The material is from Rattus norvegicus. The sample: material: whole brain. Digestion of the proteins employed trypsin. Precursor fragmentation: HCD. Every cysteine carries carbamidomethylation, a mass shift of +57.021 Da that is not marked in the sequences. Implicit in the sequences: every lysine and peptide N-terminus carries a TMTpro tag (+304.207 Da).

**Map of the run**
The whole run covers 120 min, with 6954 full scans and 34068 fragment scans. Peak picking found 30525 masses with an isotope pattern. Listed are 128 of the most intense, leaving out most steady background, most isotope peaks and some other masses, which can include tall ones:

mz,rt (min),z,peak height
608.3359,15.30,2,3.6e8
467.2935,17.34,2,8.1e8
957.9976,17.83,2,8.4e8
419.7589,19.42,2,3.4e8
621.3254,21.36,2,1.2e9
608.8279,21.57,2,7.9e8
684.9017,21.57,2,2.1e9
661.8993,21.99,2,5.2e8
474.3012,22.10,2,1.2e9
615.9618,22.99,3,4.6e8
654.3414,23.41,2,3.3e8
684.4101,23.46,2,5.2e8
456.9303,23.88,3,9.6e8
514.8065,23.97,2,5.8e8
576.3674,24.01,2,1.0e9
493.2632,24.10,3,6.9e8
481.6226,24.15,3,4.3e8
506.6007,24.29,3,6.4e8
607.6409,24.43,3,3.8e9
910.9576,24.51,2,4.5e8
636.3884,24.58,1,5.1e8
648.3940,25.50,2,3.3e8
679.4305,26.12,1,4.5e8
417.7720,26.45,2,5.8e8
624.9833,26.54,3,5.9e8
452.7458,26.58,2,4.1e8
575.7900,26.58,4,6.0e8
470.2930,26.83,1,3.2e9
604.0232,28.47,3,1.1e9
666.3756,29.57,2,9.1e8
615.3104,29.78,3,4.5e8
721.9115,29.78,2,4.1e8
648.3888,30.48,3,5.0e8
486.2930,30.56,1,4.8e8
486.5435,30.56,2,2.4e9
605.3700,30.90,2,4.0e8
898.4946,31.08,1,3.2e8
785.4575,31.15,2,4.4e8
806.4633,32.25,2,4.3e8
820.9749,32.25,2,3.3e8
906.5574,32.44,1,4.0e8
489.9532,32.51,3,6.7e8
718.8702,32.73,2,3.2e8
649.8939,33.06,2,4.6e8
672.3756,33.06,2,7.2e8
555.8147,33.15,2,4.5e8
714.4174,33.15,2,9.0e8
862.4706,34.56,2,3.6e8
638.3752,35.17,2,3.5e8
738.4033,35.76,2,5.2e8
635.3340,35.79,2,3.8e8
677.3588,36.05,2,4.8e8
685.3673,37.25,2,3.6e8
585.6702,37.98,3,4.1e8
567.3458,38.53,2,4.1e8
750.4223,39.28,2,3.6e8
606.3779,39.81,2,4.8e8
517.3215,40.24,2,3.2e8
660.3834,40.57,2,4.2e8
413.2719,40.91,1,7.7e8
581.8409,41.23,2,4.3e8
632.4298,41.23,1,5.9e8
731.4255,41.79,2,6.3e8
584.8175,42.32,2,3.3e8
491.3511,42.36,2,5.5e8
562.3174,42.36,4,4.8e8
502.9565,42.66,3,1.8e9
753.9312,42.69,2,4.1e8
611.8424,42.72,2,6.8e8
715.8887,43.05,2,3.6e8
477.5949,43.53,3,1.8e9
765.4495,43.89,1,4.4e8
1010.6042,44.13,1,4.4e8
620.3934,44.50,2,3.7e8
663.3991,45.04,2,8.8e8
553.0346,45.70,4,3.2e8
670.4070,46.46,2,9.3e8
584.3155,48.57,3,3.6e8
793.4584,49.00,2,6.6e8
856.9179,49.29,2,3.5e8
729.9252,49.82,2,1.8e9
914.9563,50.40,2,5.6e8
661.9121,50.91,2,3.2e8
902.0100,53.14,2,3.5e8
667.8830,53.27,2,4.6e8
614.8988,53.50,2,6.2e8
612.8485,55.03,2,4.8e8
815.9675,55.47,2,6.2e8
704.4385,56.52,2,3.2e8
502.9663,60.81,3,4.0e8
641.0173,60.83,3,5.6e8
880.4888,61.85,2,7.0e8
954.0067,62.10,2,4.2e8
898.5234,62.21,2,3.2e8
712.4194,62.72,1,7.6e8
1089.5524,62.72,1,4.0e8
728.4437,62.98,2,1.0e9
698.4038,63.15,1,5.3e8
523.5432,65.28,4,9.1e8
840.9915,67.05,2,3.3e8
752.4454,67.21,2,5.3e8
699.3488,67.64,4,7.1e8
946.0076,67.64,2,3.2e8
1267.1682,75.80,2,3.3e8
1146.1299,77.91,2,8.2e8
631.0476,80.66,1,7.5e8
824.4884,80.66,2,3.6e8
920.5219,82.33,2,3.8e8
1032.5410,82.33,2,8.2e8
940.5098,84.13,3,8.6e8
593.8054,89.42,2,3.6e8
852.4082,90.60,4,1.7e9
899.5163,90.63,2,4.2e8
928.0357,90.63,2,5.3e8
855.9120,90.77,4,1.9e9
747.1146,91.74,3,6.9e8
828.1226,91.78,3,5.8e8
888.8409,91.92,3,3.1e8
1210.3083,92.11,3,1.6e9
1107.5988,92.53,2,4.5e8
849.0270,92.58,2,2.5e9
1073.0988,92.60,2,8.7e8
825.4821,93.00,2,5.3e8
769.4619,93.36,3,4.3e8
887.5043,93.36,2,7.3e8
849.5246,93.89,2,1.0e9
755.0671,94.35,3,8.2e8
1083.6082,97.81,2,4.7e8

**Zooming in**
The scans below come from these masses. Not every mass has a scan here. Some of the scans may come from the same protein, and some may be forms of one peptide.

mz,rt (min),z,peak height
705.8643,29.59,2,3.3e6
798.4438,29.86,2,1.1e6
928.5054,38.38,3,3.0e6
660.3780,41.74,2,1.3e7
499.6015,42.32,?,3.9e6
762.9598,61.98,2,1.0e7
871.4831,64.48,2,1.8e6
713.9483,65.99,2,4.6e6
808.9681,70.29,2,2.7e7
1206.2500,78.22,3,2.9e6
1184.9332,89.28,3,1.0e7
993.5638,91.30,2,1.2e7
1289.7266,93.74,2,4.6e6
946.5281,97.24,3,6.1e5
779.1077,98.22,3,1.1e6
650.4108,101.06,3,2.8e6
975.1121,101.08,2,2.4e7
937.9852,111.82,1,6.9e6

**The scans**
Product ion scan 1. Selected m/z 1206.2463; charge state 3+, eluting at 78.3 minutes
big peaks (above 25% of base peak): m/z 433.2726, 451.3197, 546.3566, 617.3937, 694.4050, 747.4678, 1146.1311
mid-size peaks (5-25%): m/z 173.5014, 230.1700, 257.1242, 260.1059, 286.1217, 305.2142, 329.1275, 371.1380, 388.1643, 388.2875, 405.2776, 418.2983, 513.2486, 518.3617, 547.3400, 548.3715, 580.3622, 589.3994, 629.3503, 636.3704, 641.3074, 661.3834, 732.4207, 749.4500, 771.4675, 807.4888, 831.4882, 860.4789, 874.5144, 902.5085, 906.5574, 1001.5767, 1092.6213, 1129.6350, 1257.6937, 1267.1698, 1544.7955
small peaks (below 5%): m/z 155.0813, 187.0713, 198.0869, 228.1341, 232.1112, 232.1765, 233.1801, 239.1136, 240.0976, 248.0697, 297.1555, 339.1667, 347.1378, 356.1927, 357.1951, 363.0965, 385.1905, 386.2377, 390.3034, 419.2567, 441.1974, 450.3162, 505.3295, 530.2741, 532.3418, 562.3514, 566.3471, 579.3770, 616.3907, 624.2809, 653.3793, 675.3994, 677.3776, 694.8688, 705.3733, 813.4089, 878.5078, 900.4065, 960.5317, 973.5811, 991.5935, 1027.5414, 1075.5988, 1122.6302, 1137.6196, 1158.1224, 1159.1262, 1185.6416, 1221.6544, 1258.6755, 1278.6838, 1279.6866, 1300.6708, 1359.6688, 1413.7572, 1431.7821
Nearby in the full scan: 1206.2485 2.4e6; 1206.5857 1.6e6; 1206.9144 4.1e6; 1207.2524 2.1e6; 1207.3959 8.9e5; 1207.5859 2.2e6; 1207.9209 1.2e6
Call: QLAPGMVQQMQSVCSDCNGEGEVINEK
Estimated probability: 0.99
Ions assigned:
  451.3197 y1 +K
  580.3622 y2 +E
  694.4050 y3 +N
  807.4888 y4 +I
  906.5574 y5 +V
  1092.6213 y7 +GE
  1221.6544 y8 +E
  1278.6838 y9 +G
  433.2726 b1 +Q
  546.3566 b2 +L
  617.3937 b3 +A
  771.4675 b5 +PG
  902.5085 b6 +M
  1001.5767 b7 +V
  1129.6350 b8 +Q
  1257.6937 b9 +Q
  562.3514 y2-H2O
  677.3776 y3-NH3
  1075.5988 y7-NH3
  405.2776 a1
  518.3617 a2
  589.3994 a3
  874.5144 a6
  973.5811 a7
  155.0813 int PG
  187.0713 int GE
  228.1341 int VQ
  232.1112 int QM-CO
  248.0697 int CS
  257.1242 int QQ
  260.1059 int QM
  286.1217 int PGM
  329.1275 int MQS-H2O
  347.1378 int MQS
  356.1927 int VQQ
  363.0965 int CSD
  385.1905 int PGMV
  388.1643 int QQM
  513.2486 int PGMVQ
  641.3074 int PGMVQQ
  305.2142 intact tag

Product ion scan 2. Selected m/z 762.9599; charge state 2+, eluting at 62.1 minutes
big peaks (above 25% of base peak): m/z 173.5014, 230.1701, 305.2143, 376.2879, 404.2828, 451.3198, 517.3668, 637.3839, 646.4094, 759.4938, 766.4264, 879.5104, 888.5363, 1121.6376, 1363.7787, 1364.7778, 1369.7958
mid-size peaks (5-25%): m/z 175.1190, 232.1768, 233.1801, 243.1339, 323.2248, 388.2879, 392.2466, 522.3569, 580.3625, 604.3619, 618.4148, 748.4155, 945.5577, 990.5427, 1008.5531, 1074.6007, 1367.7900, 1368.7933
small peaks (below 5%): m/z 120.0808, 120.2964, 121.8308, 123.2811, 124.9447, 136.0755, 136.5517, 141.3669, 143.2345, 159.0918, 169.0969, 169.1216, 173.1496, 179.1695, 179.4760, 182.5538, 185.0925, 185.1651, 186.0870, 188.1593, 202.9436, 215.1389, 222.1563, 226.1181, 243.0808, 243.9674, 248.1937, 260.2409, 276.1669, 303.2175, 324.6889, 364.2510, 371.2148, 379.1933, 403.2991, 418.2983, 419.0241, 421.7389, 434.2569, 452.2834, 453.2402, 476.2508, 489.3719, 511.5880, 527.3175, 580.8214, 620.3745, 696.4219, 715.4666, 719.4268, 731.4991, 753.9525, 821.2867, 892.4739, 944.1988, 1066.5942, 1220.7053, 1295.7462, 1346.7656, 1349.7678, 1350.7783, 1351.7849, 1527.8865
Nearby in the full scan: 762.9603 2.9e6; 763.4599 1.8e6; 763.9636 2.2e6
Call: VLELEGEK
Estimated probability: 0.99
Ions assigned:
  451.3198 y1 +K
  580.3625 y2 +E
  637.3839 y3 +G
  766.4264 y4 +E
  879.5104 y5 +L
  1008.5531 y6 +E
  1121.6376 y7 +L
  404.2828 b1 +V
  517.3668 b2 +L
  646.4094 b3 +E
  759.4938 b4 +L
  888.5363 b5 +E
  945.5577 b6 +G
  1074.6007 b7 +E
  748.4155 y4-H2O
  990.5427 y6-H2O
  376.2879 a1
  489.3719 a2
  618.4148 a3
  731.4991 a4
  753.9525 parent-H2O²⁺
  215.1389 int LE-CO
  243.1339 int LE
  305.2143 intact tag

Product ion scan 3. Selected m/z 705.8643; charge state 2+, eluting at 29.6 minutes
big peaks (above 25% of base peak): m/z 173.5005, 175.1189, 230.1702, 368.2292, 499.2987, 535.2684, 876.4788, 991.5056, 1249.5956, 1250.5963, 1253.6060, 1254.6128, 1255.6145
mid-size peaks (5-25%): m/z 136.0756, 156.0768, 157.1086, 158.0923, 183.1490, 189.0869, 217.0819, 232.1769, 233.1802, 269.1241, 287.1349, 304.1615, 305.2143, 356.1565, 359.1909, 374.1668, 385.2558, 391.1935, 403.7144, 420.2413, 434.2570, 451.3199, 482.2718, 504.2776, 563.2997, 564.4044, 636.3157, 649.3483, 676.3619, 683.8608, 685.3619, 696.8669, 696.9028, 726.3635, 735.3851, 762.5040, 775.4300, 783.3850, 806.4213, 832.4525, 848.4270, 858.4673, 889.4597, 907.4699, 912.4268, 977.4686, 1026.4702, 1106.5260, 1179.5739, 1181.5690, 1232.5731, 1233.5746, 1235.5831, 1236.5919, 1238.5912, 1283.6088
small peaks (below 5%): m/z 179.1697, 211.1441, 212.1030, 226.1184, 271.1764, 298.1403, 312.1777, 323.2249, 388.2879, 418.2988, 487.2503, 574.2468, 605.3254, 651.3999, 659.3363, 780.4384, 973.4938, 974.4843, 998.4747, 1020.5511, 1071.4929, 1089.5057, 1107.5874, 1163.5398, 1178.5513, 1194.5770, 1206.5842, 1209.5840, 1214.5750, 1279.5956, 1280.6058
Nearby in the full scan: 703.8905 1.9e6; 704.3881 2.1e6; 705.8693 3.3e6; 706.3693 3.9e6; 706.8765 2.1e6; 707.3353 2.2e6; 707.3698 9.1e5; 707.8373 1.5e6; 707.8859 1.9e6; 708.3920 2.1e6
Call: EEYGENPLR
Estimated probability: 0.99
Ions assigned:
  175.1189 y1 +R
  385.2558 y3 +PL
  499.2987 y4 +N
  685.3619 y6 +GE
  848.4270 y7 +Y
  977.4686 y8 +E
  434.2570 b1 +E
  563.2997 b2 +E
  726.3635 b3 +Y
  783.3850 b4 +G
  912.4268 b5 +E
  1026.4702 b6 +N
  157.1086 y1-H2O
  158.0923 y1-NH3
  271.1764 y2-NH3
  368.2292 y3-NH3
  482.2718 y4-NH3
  998.4747 a6
  136.0756 Y immonium
  305.2143 intact tag
Probable second peptide in the scan: DDTVATLSER (2+), giving y2 304.1615, y3 391.1935, y4 504.2776, b2 535.2684, y5 605.3254, b3 636.3157, y6 676.3619, b4 735.3851, y7 775.4300, b5 806.4213, y8 876.4788, b6 907.4699, y9 991.5056, b7 1020.5511, b8 1107.5874

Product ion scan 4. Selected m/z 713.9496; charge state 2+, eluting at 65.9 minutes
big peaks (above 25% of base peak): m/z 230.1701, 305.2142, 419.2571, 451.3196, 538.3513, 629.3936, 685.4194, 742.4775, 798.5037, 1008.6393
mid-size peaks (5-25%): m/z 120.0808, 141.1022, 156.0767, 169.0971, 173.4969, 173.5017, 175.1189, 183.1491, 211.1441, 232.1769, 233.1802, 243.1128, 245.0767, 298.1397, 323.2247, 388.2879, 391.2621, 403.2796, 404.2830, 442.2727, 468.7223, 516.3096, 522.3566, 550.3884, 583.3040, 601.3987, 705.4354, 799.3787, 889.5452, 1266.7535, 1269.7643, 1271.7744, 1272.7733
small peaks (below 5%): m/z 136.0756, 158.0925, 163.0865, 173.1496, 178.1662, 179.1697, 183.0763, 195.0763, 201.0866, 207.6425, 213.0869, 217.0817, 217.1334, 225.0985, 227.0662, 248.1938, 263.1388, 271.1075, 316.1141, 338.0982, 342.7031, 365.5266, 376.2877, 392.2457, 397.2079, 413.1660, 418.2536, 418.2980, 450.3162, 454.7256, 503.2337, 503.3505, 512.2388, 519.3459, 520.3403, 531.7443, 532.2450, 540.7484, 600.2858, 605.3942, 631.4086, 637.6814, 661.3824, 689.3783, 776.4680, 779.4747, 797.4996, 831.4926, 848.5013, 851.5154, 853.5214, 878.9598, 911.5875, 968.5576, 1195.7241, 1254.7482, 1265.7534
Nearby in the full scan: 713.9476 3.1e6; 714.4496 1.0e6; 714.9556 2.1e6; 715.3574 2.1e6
Call: NPIIFSK
Estimated probability: 0.99
Ions assigned:
  451.3196 y1 +K
  538.3513 y2 +S
  685.4194 y3 +F
  798.5037 y4 +I
  911.5875 y5 +I
  1008.6393 y6 +P
  419.2571 b1 +N
  516.3096 b2 +P
  629.3936 b3 +I
  742.4775 b4 +I
  889.5452 b5 +F
  520.3403 y2-H2O
  391.2621 a1
  601.3987 a3
  705.4354 parent-NH3²⁺
  183.1491 int PI-CO
  211.1441 int PI
  120.0808 F immonium
  305.2142 intact tag

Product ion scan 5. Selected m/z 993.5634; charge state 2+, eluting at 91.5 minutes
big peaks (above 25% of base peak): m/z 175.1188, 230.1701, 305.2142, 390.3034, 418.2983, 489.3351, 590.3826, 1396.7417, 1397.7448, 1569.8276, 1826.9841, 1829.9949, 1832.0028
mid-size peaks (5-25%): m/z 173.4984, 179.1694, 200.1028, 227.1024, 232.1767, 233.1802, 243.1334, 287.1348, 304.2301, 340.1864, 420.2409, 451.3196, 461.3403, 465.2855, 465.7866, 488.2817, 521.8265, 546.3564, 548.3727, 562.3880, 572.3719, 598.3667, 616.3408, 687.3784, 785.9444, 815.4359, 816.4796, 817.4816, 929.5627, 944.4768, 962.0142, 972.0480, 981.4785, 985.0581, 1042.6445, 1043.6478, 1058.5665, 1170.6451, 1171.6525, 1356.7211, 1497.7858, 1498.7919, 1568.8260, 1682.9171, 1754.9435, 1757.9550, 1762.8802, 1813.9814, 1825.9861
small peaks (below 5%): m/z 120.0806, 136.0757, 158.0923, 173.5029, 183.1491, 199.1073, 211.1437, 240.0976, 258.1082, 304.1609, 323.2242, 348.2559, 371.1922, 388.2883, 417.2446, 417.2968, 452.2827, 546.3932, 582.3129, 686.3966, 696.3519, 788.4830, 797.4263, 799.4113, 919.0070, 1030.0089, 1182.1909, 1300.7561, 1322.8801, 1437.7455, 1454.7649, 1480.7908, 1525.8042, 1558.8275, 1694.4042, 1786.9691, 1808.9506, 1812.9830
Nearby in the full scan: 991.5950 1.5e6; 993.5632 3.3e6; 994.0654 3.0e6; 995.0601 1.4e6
Call: LATPELLEQAQALER
Estimated probability: 0.99
Ions assigned:
  175.1188 y1 +R
  304.1609 y2 +E
  417.2446 y3 +L
  488.2817 y4 +A
  616.3408 y5 +Q
  687.3784 y6 +A
  815.4359 y7 +Q
  944.4768 y8 +E
  1170.6451 y10 +LL
  1396.7417 y12 +PE
  1497.7858 y13 +T
  1568.8260 y14 +A
  418.2983 b1 +L
  489.3351 b2 +A
  590.3826 b3 +T
  816.4796 b5 +PE
  929.5627 b6 +L
  1042.6445 b7 +L
  158.0923 y1-NH3
  287.1348 y2-NH3
  797.4263 y7-H2O
  572.3719 b3-H2O
  390.3034 a1
  461.3403 a2
  562.3880 a3
  788.4830 a5
  985.0581 parent-NH3²⁺
  199.1073 int TP
  200.1028 int QA
  227.1024 int PE
  240.0976 int EQ-H2O
  243.1334 int EL
  258.1082 int EQ
  340.1864 int PEL
  371.1922 int LEQ
  582.3129 int PELLE
  305.2142 intact tag
  817.4816 b5+i
  1171.6525 y10+i

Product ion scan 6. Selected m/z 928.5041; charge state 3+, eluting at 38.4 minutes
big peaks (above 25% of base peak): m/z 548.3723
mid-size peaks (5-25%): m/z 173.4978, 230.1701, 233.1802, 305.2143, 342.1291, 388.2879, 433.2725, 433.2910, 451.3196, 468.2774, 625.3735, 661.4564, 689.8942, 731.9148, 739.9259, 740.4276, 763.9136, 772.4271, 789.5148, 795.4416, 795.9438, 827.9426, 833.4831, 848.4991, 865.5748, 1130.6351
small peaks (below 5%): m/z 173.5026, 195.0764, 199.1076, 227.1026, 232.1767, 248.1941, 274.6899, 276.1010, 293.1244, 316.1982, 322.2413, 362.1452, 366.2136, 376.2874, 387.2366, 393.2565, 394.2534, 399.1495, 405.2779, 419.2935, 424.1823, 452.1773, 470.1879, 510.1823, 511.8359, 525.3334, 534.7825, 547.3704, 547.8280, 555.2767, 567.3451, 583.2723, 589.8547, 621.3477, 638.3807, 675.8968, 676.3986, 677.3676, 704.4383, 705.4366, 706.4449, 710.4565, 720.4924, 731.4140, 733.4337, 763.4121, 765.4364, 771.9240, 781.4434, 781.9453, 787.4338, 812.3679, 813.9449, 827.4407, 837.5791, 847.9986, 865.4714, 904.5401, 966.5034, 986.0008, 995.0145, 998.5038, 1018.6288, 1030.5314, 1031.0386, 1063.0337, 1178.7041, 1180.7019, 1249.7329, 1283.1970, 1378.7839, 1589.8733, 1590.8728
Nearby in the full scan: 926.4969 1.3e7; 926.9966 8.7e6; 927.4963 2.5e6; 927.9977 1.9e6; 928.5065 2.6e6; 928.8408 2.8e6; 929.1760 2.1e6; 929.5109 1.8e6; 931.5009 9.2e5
Call: QKPSEAEM[Oxidation]QPEDGALPK
Estimated probability: 0.99
Ions assigned:
  451.3196 y1 +K
  548.3723 y2 +P
  274.6899 y2²⁺
  661.4564 y3 +L
  789.5148 y5 +GA
  904.5401 y6 +D
  1130.6351 y8 +PE
  433.2725 b1 +Q
  865.5748 b2 +K
  433.2910 b2²⁺
  525.3334 b4²⁺ +PS
  1178.7041 b5 +E
  589.8547 b5²⁺
  1249.7329 b6 +A
  625.3735 b6²⁺
  1378.7839 b7 +E
  689.8942 b7²⁺
  763.4121 b8²⁺ +M[Oxidation]
  827.4407 b9²⁺ +Q
  1589.8733 b9-CH4SO
  405.2779 a1
  837.5791 a2
  199.1076 int PE-CO
  227.1026 int PE
  276.1010 int M[Oxidation]Q
  342.1291 int PED
  399.1495 int PEDG
  470.1879 int QPED
  583.2723 int PEDGAL
  305.2143 intact tag
  1590.8728 b9-CH4SO+i

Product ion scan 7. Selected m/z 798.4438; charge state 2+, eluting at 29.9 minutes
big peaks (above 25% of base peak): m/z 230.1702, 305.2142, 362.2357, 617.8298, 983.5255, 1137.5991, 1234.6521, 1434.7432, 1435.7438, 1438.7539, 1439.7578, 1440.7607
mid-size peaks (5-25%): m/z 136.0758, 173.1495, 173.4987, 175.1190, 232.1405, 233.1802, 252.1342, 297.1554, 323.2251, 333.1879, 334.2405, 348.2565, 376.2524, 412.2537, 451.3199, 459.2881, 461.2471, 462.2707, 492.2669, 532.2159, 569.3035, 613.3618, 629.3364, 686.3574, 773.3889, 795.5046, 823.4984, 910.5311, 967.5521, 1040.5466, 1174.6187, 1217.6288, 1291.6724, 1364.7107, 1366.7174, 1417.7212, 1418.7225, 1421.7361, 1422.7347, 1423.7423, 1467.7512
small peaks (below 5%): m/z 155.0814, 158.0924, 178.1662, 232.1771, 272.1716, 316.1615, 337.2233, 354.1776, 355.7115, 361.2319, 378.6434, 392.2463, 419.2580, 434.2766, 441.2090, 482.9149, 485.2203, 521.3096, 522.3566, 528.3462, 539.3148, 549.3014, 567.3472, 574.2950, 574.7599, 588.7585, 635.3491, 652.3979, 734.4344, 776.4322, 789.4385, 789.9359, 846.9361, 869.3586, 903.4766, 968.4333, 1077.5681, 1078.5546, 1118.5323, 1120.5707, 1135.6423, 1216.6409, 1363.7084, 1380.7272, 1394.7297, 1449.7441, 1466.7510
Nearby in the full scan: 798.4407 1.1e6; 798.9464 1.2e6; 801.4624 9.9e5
Call: GPPGPLSGPAQTGR
Estimated probability: 0.99
Ions assigned:
  175.1190 y1 +R
  232.1405 y2 +G
  333.1879 y3 +T
  461.2471 y4 +Q
  629.3364 y6 +PA
  686.3574 y7 +G
  773.3889 y8 +S
  983.5255 y10 +PL
  492.2669 y10²⁺
  1040.5466 y11 +G
  1137.5991 y12 +P
  569.3035 y12²⁺
  1234.6521 y13 +P
  617.8298 y13²⁺
  362.2357 b1 +G
  459.2881 b2 +P
  613.3618 b4 +PG
  823.4984 b6 +PL
  910.5311 b7 +S
  967.5521 b8 +G
  1135.6423 b10 +PA
  158.0924 y1-NH3
  316.1615 y3-NH3
  1120.5707 y12-NH3
  1216.6409 y13-H2O
  1217.6288 y13-NH3
  334.2405 a1
  528.3462 a3
  795.5046 a6
  789.4385 parent-H2O²⁺
  789.9359 parent-NH3²⁺
  155.0814 int PG
  252.1342 int PPG
  297.1554 int PAQ
  354.1776 int GPAQ
  462.2707 int PPGPL
  549.3014 int PPGPLS
  305.2142 intact tag

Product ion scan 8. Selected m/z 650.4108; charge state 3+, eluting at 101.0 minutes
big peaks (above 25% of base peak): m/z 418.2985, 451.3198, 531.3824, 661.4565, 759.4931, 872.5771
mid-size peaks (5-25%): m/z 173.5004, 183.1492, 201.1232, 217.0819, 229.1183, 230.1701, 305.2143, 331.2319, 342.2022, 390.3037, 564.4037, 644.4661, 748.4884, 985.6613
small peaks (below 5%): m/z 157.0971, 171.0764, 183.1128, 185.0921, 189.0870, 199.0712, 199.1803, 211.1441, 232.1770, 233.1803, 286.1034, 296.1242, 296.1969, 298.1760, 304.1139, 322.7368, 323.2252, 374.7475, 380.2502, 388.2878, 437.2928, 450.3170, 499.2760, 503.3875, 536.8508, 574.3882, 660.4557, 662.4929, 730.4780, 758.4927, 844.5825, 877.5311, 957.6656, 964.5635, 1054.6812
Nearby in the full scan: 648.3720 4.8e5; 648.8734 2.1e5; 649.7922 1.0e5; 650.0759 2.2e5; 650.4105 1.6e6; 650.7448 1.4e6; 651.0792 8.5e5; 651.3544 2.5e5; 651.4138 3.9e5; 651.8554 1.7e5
Call: IILDLISESPIK
Estimated probability: 0.99
Ions assigned:
  451.3198 y1 +K
  564.4037 y2 +I
  661.4565 y3 +P
  331.2319 y3²⁺
  748.4884 y4 +S
  374.7475 y4²⁺
  877.5311 y5 +E
  964.5635 y6 +S
  418.2985 b1 +I
  531.3824 b2 +I
  644.4661 b3 +L
  759.4931 b4 +D
  872.5771 b5 +L
  985.6613 b6 +I
  730.4780 y4-H2O
  1054.6812 b7-H2O
  390.3037 a1
  503.3875 a2
  844.5825 a5
  957.6656 a6
  157.0971 int SP-CO
  183.1128 int IS-H2O
  183.1492 int PI-CO
  185.0921 int SP
  189.0870 int SE-CO
  199.0712 int SE-H2O
  201.1232 int IS
  211.1441 int PI
  217.0819 int SE
  229.1183 int LD
  286.1034 int SES-H2O
  298.1760 int SPI
  304.1139 int SES
  342.2022 int ILD
  305.2143 intact tag

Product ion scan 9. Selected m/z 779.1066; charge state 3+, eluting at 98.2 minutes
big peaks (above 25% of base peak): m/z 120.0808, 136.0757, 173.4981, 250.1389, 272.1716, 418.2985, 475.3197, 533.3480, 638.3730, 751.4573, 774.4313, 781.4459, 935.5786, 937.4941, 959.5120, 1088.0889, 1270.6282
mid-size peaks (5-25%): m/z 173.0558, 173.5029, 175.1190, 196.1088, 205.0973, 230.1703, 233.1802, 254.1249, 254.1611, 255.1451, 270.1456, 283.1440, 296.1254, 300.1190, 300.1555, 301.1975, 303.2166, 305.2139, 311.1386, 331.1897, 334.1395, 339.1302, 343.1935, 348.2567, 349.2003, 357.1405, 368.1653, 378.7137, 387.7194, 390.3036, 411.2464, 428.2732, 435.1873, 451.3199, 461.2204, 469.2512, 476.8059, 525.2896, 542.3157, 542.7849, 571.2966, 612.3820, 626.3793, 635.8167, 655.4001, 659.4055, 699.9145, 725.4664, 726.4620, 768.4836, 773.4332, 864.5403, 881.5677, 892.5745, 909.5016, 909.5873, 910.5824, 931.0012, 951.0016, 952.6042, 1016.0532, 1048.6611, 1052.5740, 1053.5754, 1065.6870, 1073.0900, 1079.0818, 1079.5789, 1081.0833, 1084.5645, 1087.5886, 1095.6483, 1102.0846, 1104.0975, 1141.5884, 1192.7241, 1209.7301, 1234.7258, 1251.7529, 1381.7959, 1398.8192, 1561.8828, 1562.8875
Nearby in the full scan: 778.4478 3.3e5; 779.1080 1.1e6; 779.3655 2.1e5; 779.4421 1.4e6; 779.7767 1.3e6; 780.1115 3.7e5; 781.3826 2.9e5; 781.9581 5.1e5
Call: LGPSDYFGEIALLLNRPR
Estimated probability: 0.99
Ions assigned:
  175.1190 y1 +R
  272.1716 y2 +P
  428.2732 y3 +R
  542.3157 y4 +N
  655.4001 y5 +L
  768.4836 y6 +L
  881.5677 y7 +L
  952.6042 y8 +A
  476.8059 y8²⁺
  1065.6870 y9 +I
  533.3480 y9²⁺
  1251.7529 y11 +GE
  626.3793 y11²⁺
  1398.8192 y12 +F
  699.9145 y12²⁺
  1561.8828 y13 +Y
  781.4459 y13²⁺
  931.0012 y16²⁺ +PSD
  959.5120 y17²⁺ +G
  418.2985 b1 +L
  475.3197 b2 +G
  659.4055 b4 +PS
  774.4313 b5 +D
  937.4941 b6 +Y
  1084.5645 b7 +F
  1141.5884 b8 +G
  1270.6282 b9 +E
  254.1611 y2-H2O
  255.1451 y2-NH3
  411.2464 y3-NH3
  525.2896 y4-NH3
  638.3730 y5-NH3
  751.4573 y6-NH3
  864.5403 y7-NH3
  935.5786 y8-NH3
  1048.6611 y9-NH3
  1234.7258 y11-NH3
  1381.7959 y12-NH3
  951.0016 y17-NH3²⁺
  390.3036 a1
  909.5016 a6
  773.4332 parent-NH3³⁺
  205.0973 int FG
  283.1440 int YF-CO
  300.1190 int PSD
  300.1555 int GEI
  311.1386 int YF
  334.1395 int FGE
  357.1405 int GPSD
  120.0808 F immonium
  136.0757 Y immonium
  305.2139 intact tag
  1562.8875 y13+i

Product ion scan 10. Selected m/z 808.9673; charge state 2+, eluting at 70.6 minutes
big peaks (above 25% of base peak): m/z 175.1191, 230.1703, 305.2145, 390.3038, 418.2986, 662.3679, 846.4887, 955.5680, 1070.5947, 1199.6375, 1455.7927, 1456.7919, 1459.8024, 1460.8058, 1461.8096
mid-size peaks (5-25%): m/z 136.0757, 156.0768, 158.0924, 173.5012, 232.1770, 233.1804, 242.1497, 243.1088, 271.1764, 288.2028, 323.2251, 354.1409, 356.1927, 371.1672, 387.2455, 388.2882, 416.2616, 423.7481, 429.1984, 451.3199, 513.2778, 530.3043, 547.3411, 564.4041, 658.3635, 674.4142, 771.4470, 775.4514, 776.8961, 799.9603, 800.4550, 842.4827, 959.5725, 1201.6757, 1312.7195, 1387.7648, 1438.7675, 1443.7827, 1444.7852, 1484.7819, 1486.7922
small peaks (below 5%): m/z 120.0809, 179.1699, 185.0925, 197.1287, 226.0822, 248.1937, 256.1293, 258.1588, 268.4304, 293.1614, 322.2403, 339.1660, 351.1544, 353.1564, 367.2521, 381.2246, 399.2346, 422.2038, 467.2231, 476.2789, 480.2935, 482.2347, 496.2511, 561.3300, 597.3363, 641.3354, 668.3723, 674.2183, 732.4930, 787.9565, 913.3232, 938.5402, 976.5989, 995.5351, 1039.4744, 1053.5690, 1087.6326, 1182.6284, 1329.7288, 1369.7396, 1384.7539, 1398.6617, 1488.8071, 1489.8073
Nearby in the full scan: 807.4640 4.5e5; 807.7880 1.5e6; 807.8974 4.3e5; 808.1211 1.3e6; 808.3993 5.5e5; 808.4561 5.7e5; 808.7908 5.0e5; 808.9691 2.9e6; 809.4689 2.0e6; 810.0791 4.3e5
Call: IEDLALQNQIR
Estimated probability: 0.99
Ions assigned:
  175.1191 y1 +R
  288.2028 y2 +I
  416.2616 y3 +Q
  530.3043 y4 +N
  658.3635 y5 +Q
  771.4470 y6 +L
  842.4827 y7 +A
  955.5680 y8 +L
  1070.5947 y9 +D
  1199.6375 y10 +E
  418.2986 b1 +I
  547.3411 b2 +E
  662.3679 b3 +D
  775.4514 b4 +L
  846.4887 b5 +A
  959.5725 b6 +L
  1087.6326 b7 +Q
  1201.6757 b8 +N
  1329.7288 b9 +Q
  158.0924 y1-NH3
  271.1764 y2-NH3
  399.2346 y3-NH3
  513.2778 y4-NH3
  641.3354 y5-NH3
  938.5402 y8-NH3
  1053.5690 y9-NH3
  390.3038 a1
  799.9603 parent-H2O²⁺
  800.4550 parent-NH3²⁺
  242.1497 int LQ
  243.1088 int QN
  356.1927 int LQN
  371.1672 int QNQ
  429.1984 int EDLA
  305.2145 intact tag

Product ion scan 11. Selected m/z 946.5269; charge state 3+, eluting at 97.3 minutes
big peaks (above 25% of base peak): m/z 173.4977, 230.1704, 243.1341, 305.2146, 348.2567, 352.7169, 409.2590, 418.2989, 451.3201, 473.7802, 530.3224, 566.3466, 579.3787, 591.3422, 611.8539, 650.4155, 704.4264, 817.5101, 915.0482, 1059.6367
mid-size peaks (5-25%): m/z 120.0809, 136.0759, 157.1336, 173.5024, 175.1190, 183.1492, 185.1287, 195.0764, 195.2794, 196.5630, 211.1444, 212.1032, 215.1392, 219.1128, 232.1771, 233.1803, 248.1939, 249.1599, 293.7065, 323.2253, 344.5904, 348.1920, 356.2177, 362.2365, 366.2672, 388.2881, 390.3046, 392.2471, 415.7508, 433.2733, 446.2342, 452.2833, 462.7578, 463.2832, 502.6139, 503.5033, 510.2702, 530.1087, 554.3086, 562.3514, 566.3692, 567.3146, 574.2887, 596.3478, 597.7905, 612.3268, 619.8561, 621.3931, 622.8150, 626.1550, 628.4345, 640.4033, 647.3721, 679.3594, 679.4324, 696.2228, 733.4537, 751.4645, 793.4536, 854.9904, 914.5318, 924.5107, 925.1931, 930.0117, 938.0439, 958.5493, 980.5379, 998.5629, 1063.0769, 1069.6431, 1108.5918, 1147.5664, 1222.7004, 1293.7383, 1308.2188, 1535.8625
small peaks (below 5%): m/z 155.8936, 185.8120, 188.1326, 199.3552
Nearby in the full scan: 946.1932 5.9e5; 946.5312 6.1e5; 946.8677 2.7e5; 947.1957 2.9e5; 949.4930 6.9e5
Call: GTQLLEIYALEIQM[Oxidation]YTAQK
Estimated probability: 0.99
Ions assigned:
  451.3201 y1 +K
  579.3787 y2 +Q
  650.4155 y3 +A
  751.4645 y4 +T
  914.5318 y5 +Y
  362.2365 b1 +G
  463.2832 b2 +T
  591.3422 b3 +Q
  704.4264 b4 +L
  817.5101 b5 +L
  1059.6367 b7 +EI
  1222.7004 b8 +Y
  1293.7383 b9 +A
  1535.8625 b11 +LE
  562.3514 y2-NH3
  733.4537 y4-H2O
  925.1931 parent-CH4SO³⁺
  348.1920 int IYA
  356.2177 int LLE
  136.0759 Y immonium
  305.2146 intact tag

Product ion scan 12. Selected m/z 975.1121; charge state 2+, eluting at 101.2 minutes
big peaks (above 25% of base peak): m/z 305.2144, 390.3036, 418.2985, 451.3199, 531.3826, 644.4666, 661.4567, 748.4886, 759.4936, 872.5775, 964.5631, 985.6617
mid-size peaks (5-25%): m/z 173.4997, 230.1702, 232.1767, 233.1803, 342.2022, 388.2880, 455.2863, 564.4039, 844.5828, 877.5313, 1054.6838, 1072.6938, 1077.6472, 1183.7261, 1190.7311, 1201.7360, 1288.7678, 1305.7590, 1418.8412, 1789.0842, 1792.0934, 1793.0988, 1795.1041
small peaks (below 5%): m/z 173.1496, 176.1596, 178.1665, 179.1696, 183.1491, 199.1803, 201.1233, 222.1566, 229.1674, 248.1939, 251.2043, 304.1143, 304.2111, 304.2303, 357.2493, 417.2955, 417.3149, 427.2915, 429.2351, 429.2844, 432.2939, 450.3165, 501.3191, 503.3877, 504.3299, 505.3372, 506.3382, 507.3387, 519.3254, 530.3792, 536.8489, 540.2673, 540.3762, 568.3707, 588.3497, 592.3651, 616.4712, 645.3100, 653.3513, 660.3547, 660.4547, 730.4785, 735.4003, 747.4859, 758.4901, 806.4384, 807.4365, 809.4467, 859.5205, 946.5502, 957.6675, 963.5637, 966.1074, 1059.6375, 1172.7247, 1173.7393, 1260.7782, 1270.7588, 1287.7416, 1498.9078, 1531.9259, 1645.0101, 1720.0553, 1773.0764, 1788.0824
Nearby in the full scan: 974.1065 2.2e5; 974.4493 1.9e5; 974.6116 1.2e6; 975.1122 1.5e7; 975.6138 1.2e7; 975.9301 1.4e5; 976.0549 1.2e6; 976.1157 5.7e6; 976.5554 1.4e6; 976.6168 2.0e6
Same neutral mass as scan 8, in a different charge state and at about the same time. Recurring here: scan 8's b5, b6, y1, y2, y3, y4, y5 and y6.
Call: IILDLISESPIK
Estimated probability: 0.99
Ions assigned:
  451.3199 y1 +K
  564.4039 y2 +I
  661.4567 y3 +P
  748.4886 y4 +S
  877.5313 y5 +E
  964.5631 y6 +S
  1077.6472 y7 +I
  1190.7311 y8 +L
  1305.7590 y9 +D
  1418.8412 y10 +L
  1531.9259 y11 +I
  418.2985 b1 +I
  531.3826 b2 +I
  644.4666 b3 +L
  759.4936 b4 +D
  872.5775 b5 +L
  985.6617 b6 +I
  1072.6938 b7 +S
  1201.7360 b8 +E
  1288.7678 b9 +S
  1498.9078 b11 +PI
  730.4785 y4-H2O
  859.5205 y5-H2O
  946.5502 y6-H2O
  1059.6375 y7-H2O
  1172.7247 y8-H2O
  1287.7416 y9-H2O
  1054.6838 b7-H2O
  1183.7261 b8-H2O
  1270.7588 b9-H2O
  390.3036 a1
  503.3877 a2
  616.4712 a3
  844.5828 a5
  957.6675 a6
  1173.7393 a8
  1260.7782 a9
  966.1074 parent-H2O²⁺
  201.1233 int IS
  304.1143 int SES
  342.2022 int ILD
  429.2351 int DLIS
  455.2863 int ILDL
  305.2144 intact tag

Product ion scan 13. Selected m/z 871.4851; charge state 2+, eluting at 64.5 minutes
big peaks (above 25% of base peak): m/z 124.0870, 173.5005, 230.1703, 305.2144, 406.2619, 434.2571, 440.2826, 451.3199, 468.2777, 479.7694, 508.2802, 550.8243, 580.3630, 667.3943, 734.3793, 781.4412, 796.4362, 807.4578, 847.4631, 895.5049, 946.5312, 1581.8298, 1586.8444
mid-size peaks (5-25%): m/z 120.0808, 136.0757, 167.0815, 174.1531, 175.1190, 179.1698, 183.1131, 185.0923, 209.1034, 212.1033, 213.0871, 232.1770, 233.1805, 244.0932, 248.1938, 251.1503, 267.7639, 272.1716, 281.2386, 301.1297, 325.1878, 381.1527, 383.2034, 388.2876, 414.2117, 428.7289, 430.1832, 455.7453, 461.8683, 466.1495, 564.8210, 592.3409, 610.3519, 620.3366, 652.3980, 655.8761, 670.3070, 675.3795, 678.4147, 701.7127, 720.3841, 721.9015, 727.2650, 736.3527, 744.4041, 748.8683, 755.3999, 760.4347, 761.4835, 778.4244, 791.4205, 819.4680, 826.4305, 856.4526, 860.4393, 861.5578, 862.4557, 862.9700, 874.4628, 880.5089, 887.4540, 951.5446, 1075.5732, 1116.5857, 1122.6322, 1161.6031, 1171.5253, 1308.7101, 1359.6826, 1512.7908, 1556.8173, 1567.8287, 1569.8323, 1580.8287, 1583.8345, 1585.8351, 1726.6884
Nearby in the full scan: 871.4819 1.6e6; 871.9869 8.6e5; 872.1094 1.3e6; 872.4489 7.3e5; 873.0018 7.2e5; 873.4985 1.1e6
Call: EWNIVESEK
Estimated probability: 0.99
Ions assigned:
  451.3199 y1 +K
  580.3630 y2 +E
  667.3943 y3 +S
  796.4362 y4 +E
  895.5049 y5 +V
  1122.6322 y7 +NI
  1308.7101 y8 +W
  434.2571 b1 +E
  620.3366 b2 +W
  734.3793 b3 +N
  847.4631 b4 +I
  946.5312 b5 +V
  1075.5732 b6 +E
  778.4244 y4-H2O
  406.2619 a1
  592.3409 a2
  819.4680 a4
  862.9700 parent-NH3²⁺
  414.2117 int WNI
  305.2144 intact tag

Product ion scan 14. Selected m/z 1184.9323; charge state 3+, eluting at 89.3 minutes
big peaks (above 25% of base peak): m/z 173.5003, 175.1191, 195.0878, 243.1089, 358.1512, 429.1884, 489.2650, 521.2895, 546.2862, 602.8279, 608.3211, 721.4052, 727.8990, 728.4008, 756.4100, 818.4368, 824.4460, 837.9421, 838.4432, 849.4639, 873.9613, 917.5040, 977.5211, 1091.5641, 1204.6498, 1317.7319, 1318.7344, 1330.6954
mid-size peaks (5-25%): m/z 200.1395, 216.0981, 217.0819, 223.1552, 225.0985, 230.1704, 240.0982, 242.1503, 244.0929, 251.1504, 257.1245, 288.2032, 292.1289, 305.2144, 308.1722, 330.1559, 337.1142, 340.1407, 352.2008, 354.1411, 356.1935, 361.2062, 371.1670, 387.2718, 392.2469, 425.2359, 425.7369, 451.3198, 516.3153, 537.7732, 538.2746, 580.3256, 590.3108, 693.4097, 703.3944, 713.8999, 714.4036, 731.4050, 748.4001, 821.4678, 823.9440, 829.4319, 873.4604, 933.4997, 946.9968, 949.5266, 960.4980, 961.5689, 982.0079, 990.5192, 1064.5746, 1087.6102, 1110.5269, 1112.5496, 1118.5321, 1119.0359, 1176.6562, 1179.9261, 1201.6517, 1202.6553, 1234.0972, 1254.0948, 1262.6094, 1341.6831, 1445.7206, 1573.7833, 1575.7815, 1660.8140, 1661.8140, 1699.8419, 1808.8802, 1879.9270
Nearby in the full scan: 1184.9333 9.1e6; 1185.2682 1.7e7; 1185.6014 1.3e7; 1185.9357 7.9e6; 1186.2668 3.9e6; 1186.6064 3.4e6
Call: SESLQQNLLHGYAFSQDENGIVSQSEVIR
Estimated probability: 0.99
Ions assigned:
  175.1191 y1 +R
  288.2032 y2 +I
  387.2718 y3 +V
  516.3153 y4 +E
  731.4050 y6 +QS
  818.4368 y7 +S
  917.5040 y8 +V
  1087.6102 y10 +GI
  1201.6517 y11 +N
  1330.6954 y12 +E
  1445.7206 y13 +D
  1573.7833 y14 +Q
  1660.8140 y15 +S
  1118.5321 y20²⁺
  392.2469 b1 +S
  521.2895 b2 +E
  608.3211 b3 +S
  721.4052 b4 +L
  849.4639 b5 +Q
  977.5211 b6 +Q
  1091.5641 b7 +N
  1204.6498 b8 +L
  1317.7319 b9 +L
  727.8990 b10²⁺ +H
  756.4100 b11²⁺ +G
  837.9421 b12²⁺ +Y
  873.4604 b13²⁺ +A
  946.9968 b14²⁺ +F
  990.5192 b15²⁺ +S
  590.3108 b3-H2O
  703.3944 b4-H2O
  960.4980 b6-NH3
  829.4319 b12-NH3²⁺
  580.3256 a3
  693.4097 a4
  821.4678 a5
  949.5266 a6
  1176.6562 a8
  195.0878 int HG
  216.0981 int SQ
  217.0819 int ES
  223.1552 int LH-CO
  242.1503 int LQ
  243.1089 int QN
  244.0929 int QD
  251.1504 int LH
  257.1245 int QQ
  292.1289 int GYA
  308.1722 int LHG
  356.1935 int QNL
  358.1512 int HGY
  371.1670 int QQN
  429.1884 int HGYA
  305.2144 intact tag
  728.4008 b10²⁺+i
  838.4432 b12²⁺+i
  1202.6553 y11+i
  1318.7344 b9+i
  1661.8140 y15+i

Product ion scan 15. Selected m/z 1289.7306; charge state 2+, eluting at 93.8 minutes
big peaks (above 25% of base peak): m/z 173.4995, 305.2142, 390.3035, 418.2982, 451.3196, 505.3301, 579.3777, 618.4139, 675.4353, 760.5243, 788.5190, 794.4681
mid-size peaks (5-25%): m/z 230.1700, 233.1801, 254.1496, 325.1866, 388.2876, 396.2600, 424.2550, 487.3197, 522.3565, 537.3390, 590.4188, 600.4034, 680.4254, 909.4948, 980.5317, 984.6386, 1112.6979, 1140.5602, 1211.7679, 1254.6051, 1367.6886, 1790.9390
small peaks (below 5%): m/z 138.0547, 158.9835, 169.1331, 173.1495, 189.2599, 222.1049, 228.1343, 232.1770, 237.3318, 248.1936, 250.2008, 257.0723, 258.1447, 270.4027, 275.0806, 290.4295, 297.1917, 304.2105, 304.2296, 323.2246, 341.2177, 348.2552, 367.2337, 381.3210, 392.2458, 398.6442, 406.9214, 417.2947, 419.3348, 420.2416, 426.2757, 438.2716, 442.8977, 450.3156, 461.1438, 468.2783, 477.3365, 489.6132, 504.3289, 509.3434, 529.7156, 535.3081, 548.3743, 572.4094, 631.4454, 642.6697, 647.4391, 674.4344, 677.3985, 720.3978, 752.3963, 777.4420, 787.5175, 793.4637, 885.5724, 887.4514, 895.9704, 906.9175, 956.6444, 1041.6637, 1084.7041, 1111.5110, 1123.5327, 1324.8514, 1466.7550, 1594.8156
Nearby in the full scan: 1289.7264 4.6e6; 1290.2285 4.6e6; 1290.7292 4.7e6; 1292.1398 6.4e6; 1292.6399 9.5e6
Call: ISLGLPVGAVINCADNTGAK
Estimated probability: 0.99
Ions assigned:
  451.3196 y1 +K
  522.3565 y2 +A
  579.3777 y3 +G
  680.4254 y4 +T
  794.4681 y5 +N
  909.4948 y6 +D
  980.5317 y7 +A
  1140.5602 y8 +C
  1254.6051 y9 +N
  1367.6886 y10 +I
  1466.7550 y11 +V
  1594.8156 y13 +GA
  1790.9390 y15 +PV
  895.9704 y15²⁺
  418.2982 b1 +I
  505.3301 b2 +S
  618.4139 b3 +L
  675.4353 b4 +G
  788.5190 b5 +L
  885.5724 b6 +P
  984.6386 b7 +V
  1041.6637 b8 +G
  1112.6979 b9 +A
  1211.7679 b10 +V
  1324.8514 b11 +I
  777.4420 y5-NH3
  1123.5327 y8-NH3
  887.4514 y15-NH3²⁺
  487.3197 b2-H2O
  600.4034 b3-H2O
  390.3035 a1
  477.3365 a2
  590.4188 a3
  647.4391 a4
  760.5243 a5
  956.6444 a7
  1084.7041 a9
  228.1343 int IN
  254.1496 int PVG
  258.1447 int SLG
  275.0806 int NC
  325.1866 int PVGA
  341.2177 int GAVI
  367.2337 int GLPV
  424.2550 int PVGAV
  461.1438 int NCAD
  537.3390 int PVGAVI
  305.2142 intact tag

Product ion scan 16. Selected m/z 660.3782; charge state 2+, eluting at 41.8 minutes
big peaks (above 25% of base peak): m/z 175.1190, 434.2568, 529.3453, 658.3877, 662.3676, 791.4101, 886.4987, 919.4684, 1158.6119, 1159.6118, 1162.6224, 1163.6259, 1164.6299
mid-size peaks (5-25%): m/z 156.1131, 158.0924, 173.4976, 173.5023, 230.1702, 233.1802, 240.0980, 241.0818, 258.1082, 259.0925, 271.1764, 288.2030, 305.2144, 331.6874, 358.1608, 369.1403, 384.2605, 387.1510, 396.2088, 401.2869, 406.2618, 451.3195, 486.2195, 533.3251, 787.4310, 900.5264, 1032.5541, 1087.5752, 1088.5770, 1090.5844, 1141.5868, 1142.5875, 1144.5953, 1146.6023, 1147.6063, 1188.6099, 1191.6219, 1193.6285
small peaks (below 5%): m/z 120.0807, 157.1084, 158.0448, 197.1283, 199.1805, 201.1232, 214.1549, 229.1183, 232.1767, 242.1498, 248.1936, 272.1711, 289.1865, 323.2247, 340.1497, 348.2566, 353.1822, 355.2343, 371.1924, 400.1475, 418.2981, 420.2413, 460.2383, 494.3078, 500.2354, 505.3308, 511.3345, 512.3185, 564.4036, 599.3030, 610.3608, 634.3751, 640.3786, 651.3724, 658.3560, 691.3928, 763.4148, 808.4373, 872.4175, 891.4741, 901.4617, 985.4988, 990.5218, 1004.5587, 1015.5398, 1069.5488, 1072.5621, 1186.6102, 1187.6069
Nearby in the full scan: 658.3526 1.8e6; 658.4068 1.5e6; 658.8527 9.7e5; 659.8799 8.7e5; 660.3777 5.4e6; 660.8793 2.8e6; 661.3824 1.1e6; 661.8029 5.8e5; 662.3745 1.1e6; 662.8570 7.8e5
Call: EVEEQLIR
Estimated probability: 0.99
Ions assigned:
  175.1190 y1 +R
  288.2030 y2 +I
  401.2869 y3 +L
  529.3453 y4 +Q
  658.3877 y5 +E
  787.4310 y6 +E
  886.4987 y7 +V
  434.2568 b1 +E
  533.3251 b2 +V
  662.3676 b3 +E
  791.4101 b4 +E
  919.4684 b5 +Q
  1032.5541 b6 +L
  157.1084 y1-H2O
  158.0924 y1-NH3
  271.1764 y2-NH3
  384.2605 y3-NH3
  511.3345 y4-H2O
  512.3185 y4-NH3
  640.3786 y5-H2O
  901.4617 b5-H2O
  406.2618 a1
  505.3308 a2
  634.3751 a3
  763.4148 a4
  891.4741 a5
  1004.5587 a6
  651.3724 parent-H2O²⁺
  340.1497 int VEE-H2O
  353.1822 int EQL-H2O
  355.2343 int QLI
  358.1608 int VEE
  369.1403 int EEQ-H2O
  371.1924 int EQL
  387.1510 int EEQ
  486.2195 int VEEQ
  500.2354 int EEQL
  305.2144 intact tag

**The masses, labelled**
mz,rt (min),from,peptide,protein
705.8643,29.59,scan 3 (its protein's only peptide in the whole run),EEYGENPLR,Dusp22 (rests on one peptide)
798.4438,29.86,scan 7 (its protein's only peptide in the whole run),GPPGPLSGPAQTGR,Aatk (rests on one peptide)
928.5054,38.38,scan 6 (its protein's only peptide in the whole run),QKPSEAEM[Oxidation]QPEDGALPK,Akap5 (rests on one peptide)
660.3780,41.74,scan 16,EVEEQLIR,Cspg4
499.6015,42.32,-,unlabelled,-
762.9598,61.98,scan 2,VLELEGEK,Cops2
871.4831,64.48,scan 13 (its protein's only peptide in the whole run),EWNIVESEK,Rtf1 (rests on one peptide)
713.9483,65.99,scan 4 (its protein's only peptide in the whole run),NPIIFSK,Fahd2a (rests on one peptide)
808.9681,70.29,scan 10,IEDLALQNQIR,Agap3
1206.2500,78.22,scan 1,QLAPGMVQQMQSVCSDCNGEGEVINEK,Dnaja2
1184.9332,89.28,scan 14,SESLQQNLLHGYAFSQDENGIVSQSEVIR,Atp8a1
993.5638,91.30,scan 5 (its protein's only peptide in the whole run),LATPELLEQAQALER,Mettl13 (rests on one peptide)
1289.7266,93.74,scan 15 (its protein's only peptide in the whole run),ISLGLPVGAVINCADNTGAK,Rpl23 (rests on one peptide)
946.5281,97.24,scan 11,GTQLLEIYALEIQM[Oxidation]YTAQK,Cops2
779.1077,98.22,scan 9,LGPSDYFGEIALLLNRPR,Prkar1b
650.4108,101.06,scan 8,IILDLISESPIK,Hnrnpk
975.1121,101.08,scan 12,IILDLISESPIK,Hnrnpk
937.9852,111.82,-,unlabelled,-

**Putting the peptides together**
- Scans 2 and 11: 2 peptides of COP9 signalosome complex subunit 2 (Cops2, P61203). These scans cover residues 57-64 and 191-209 of its 443 residues.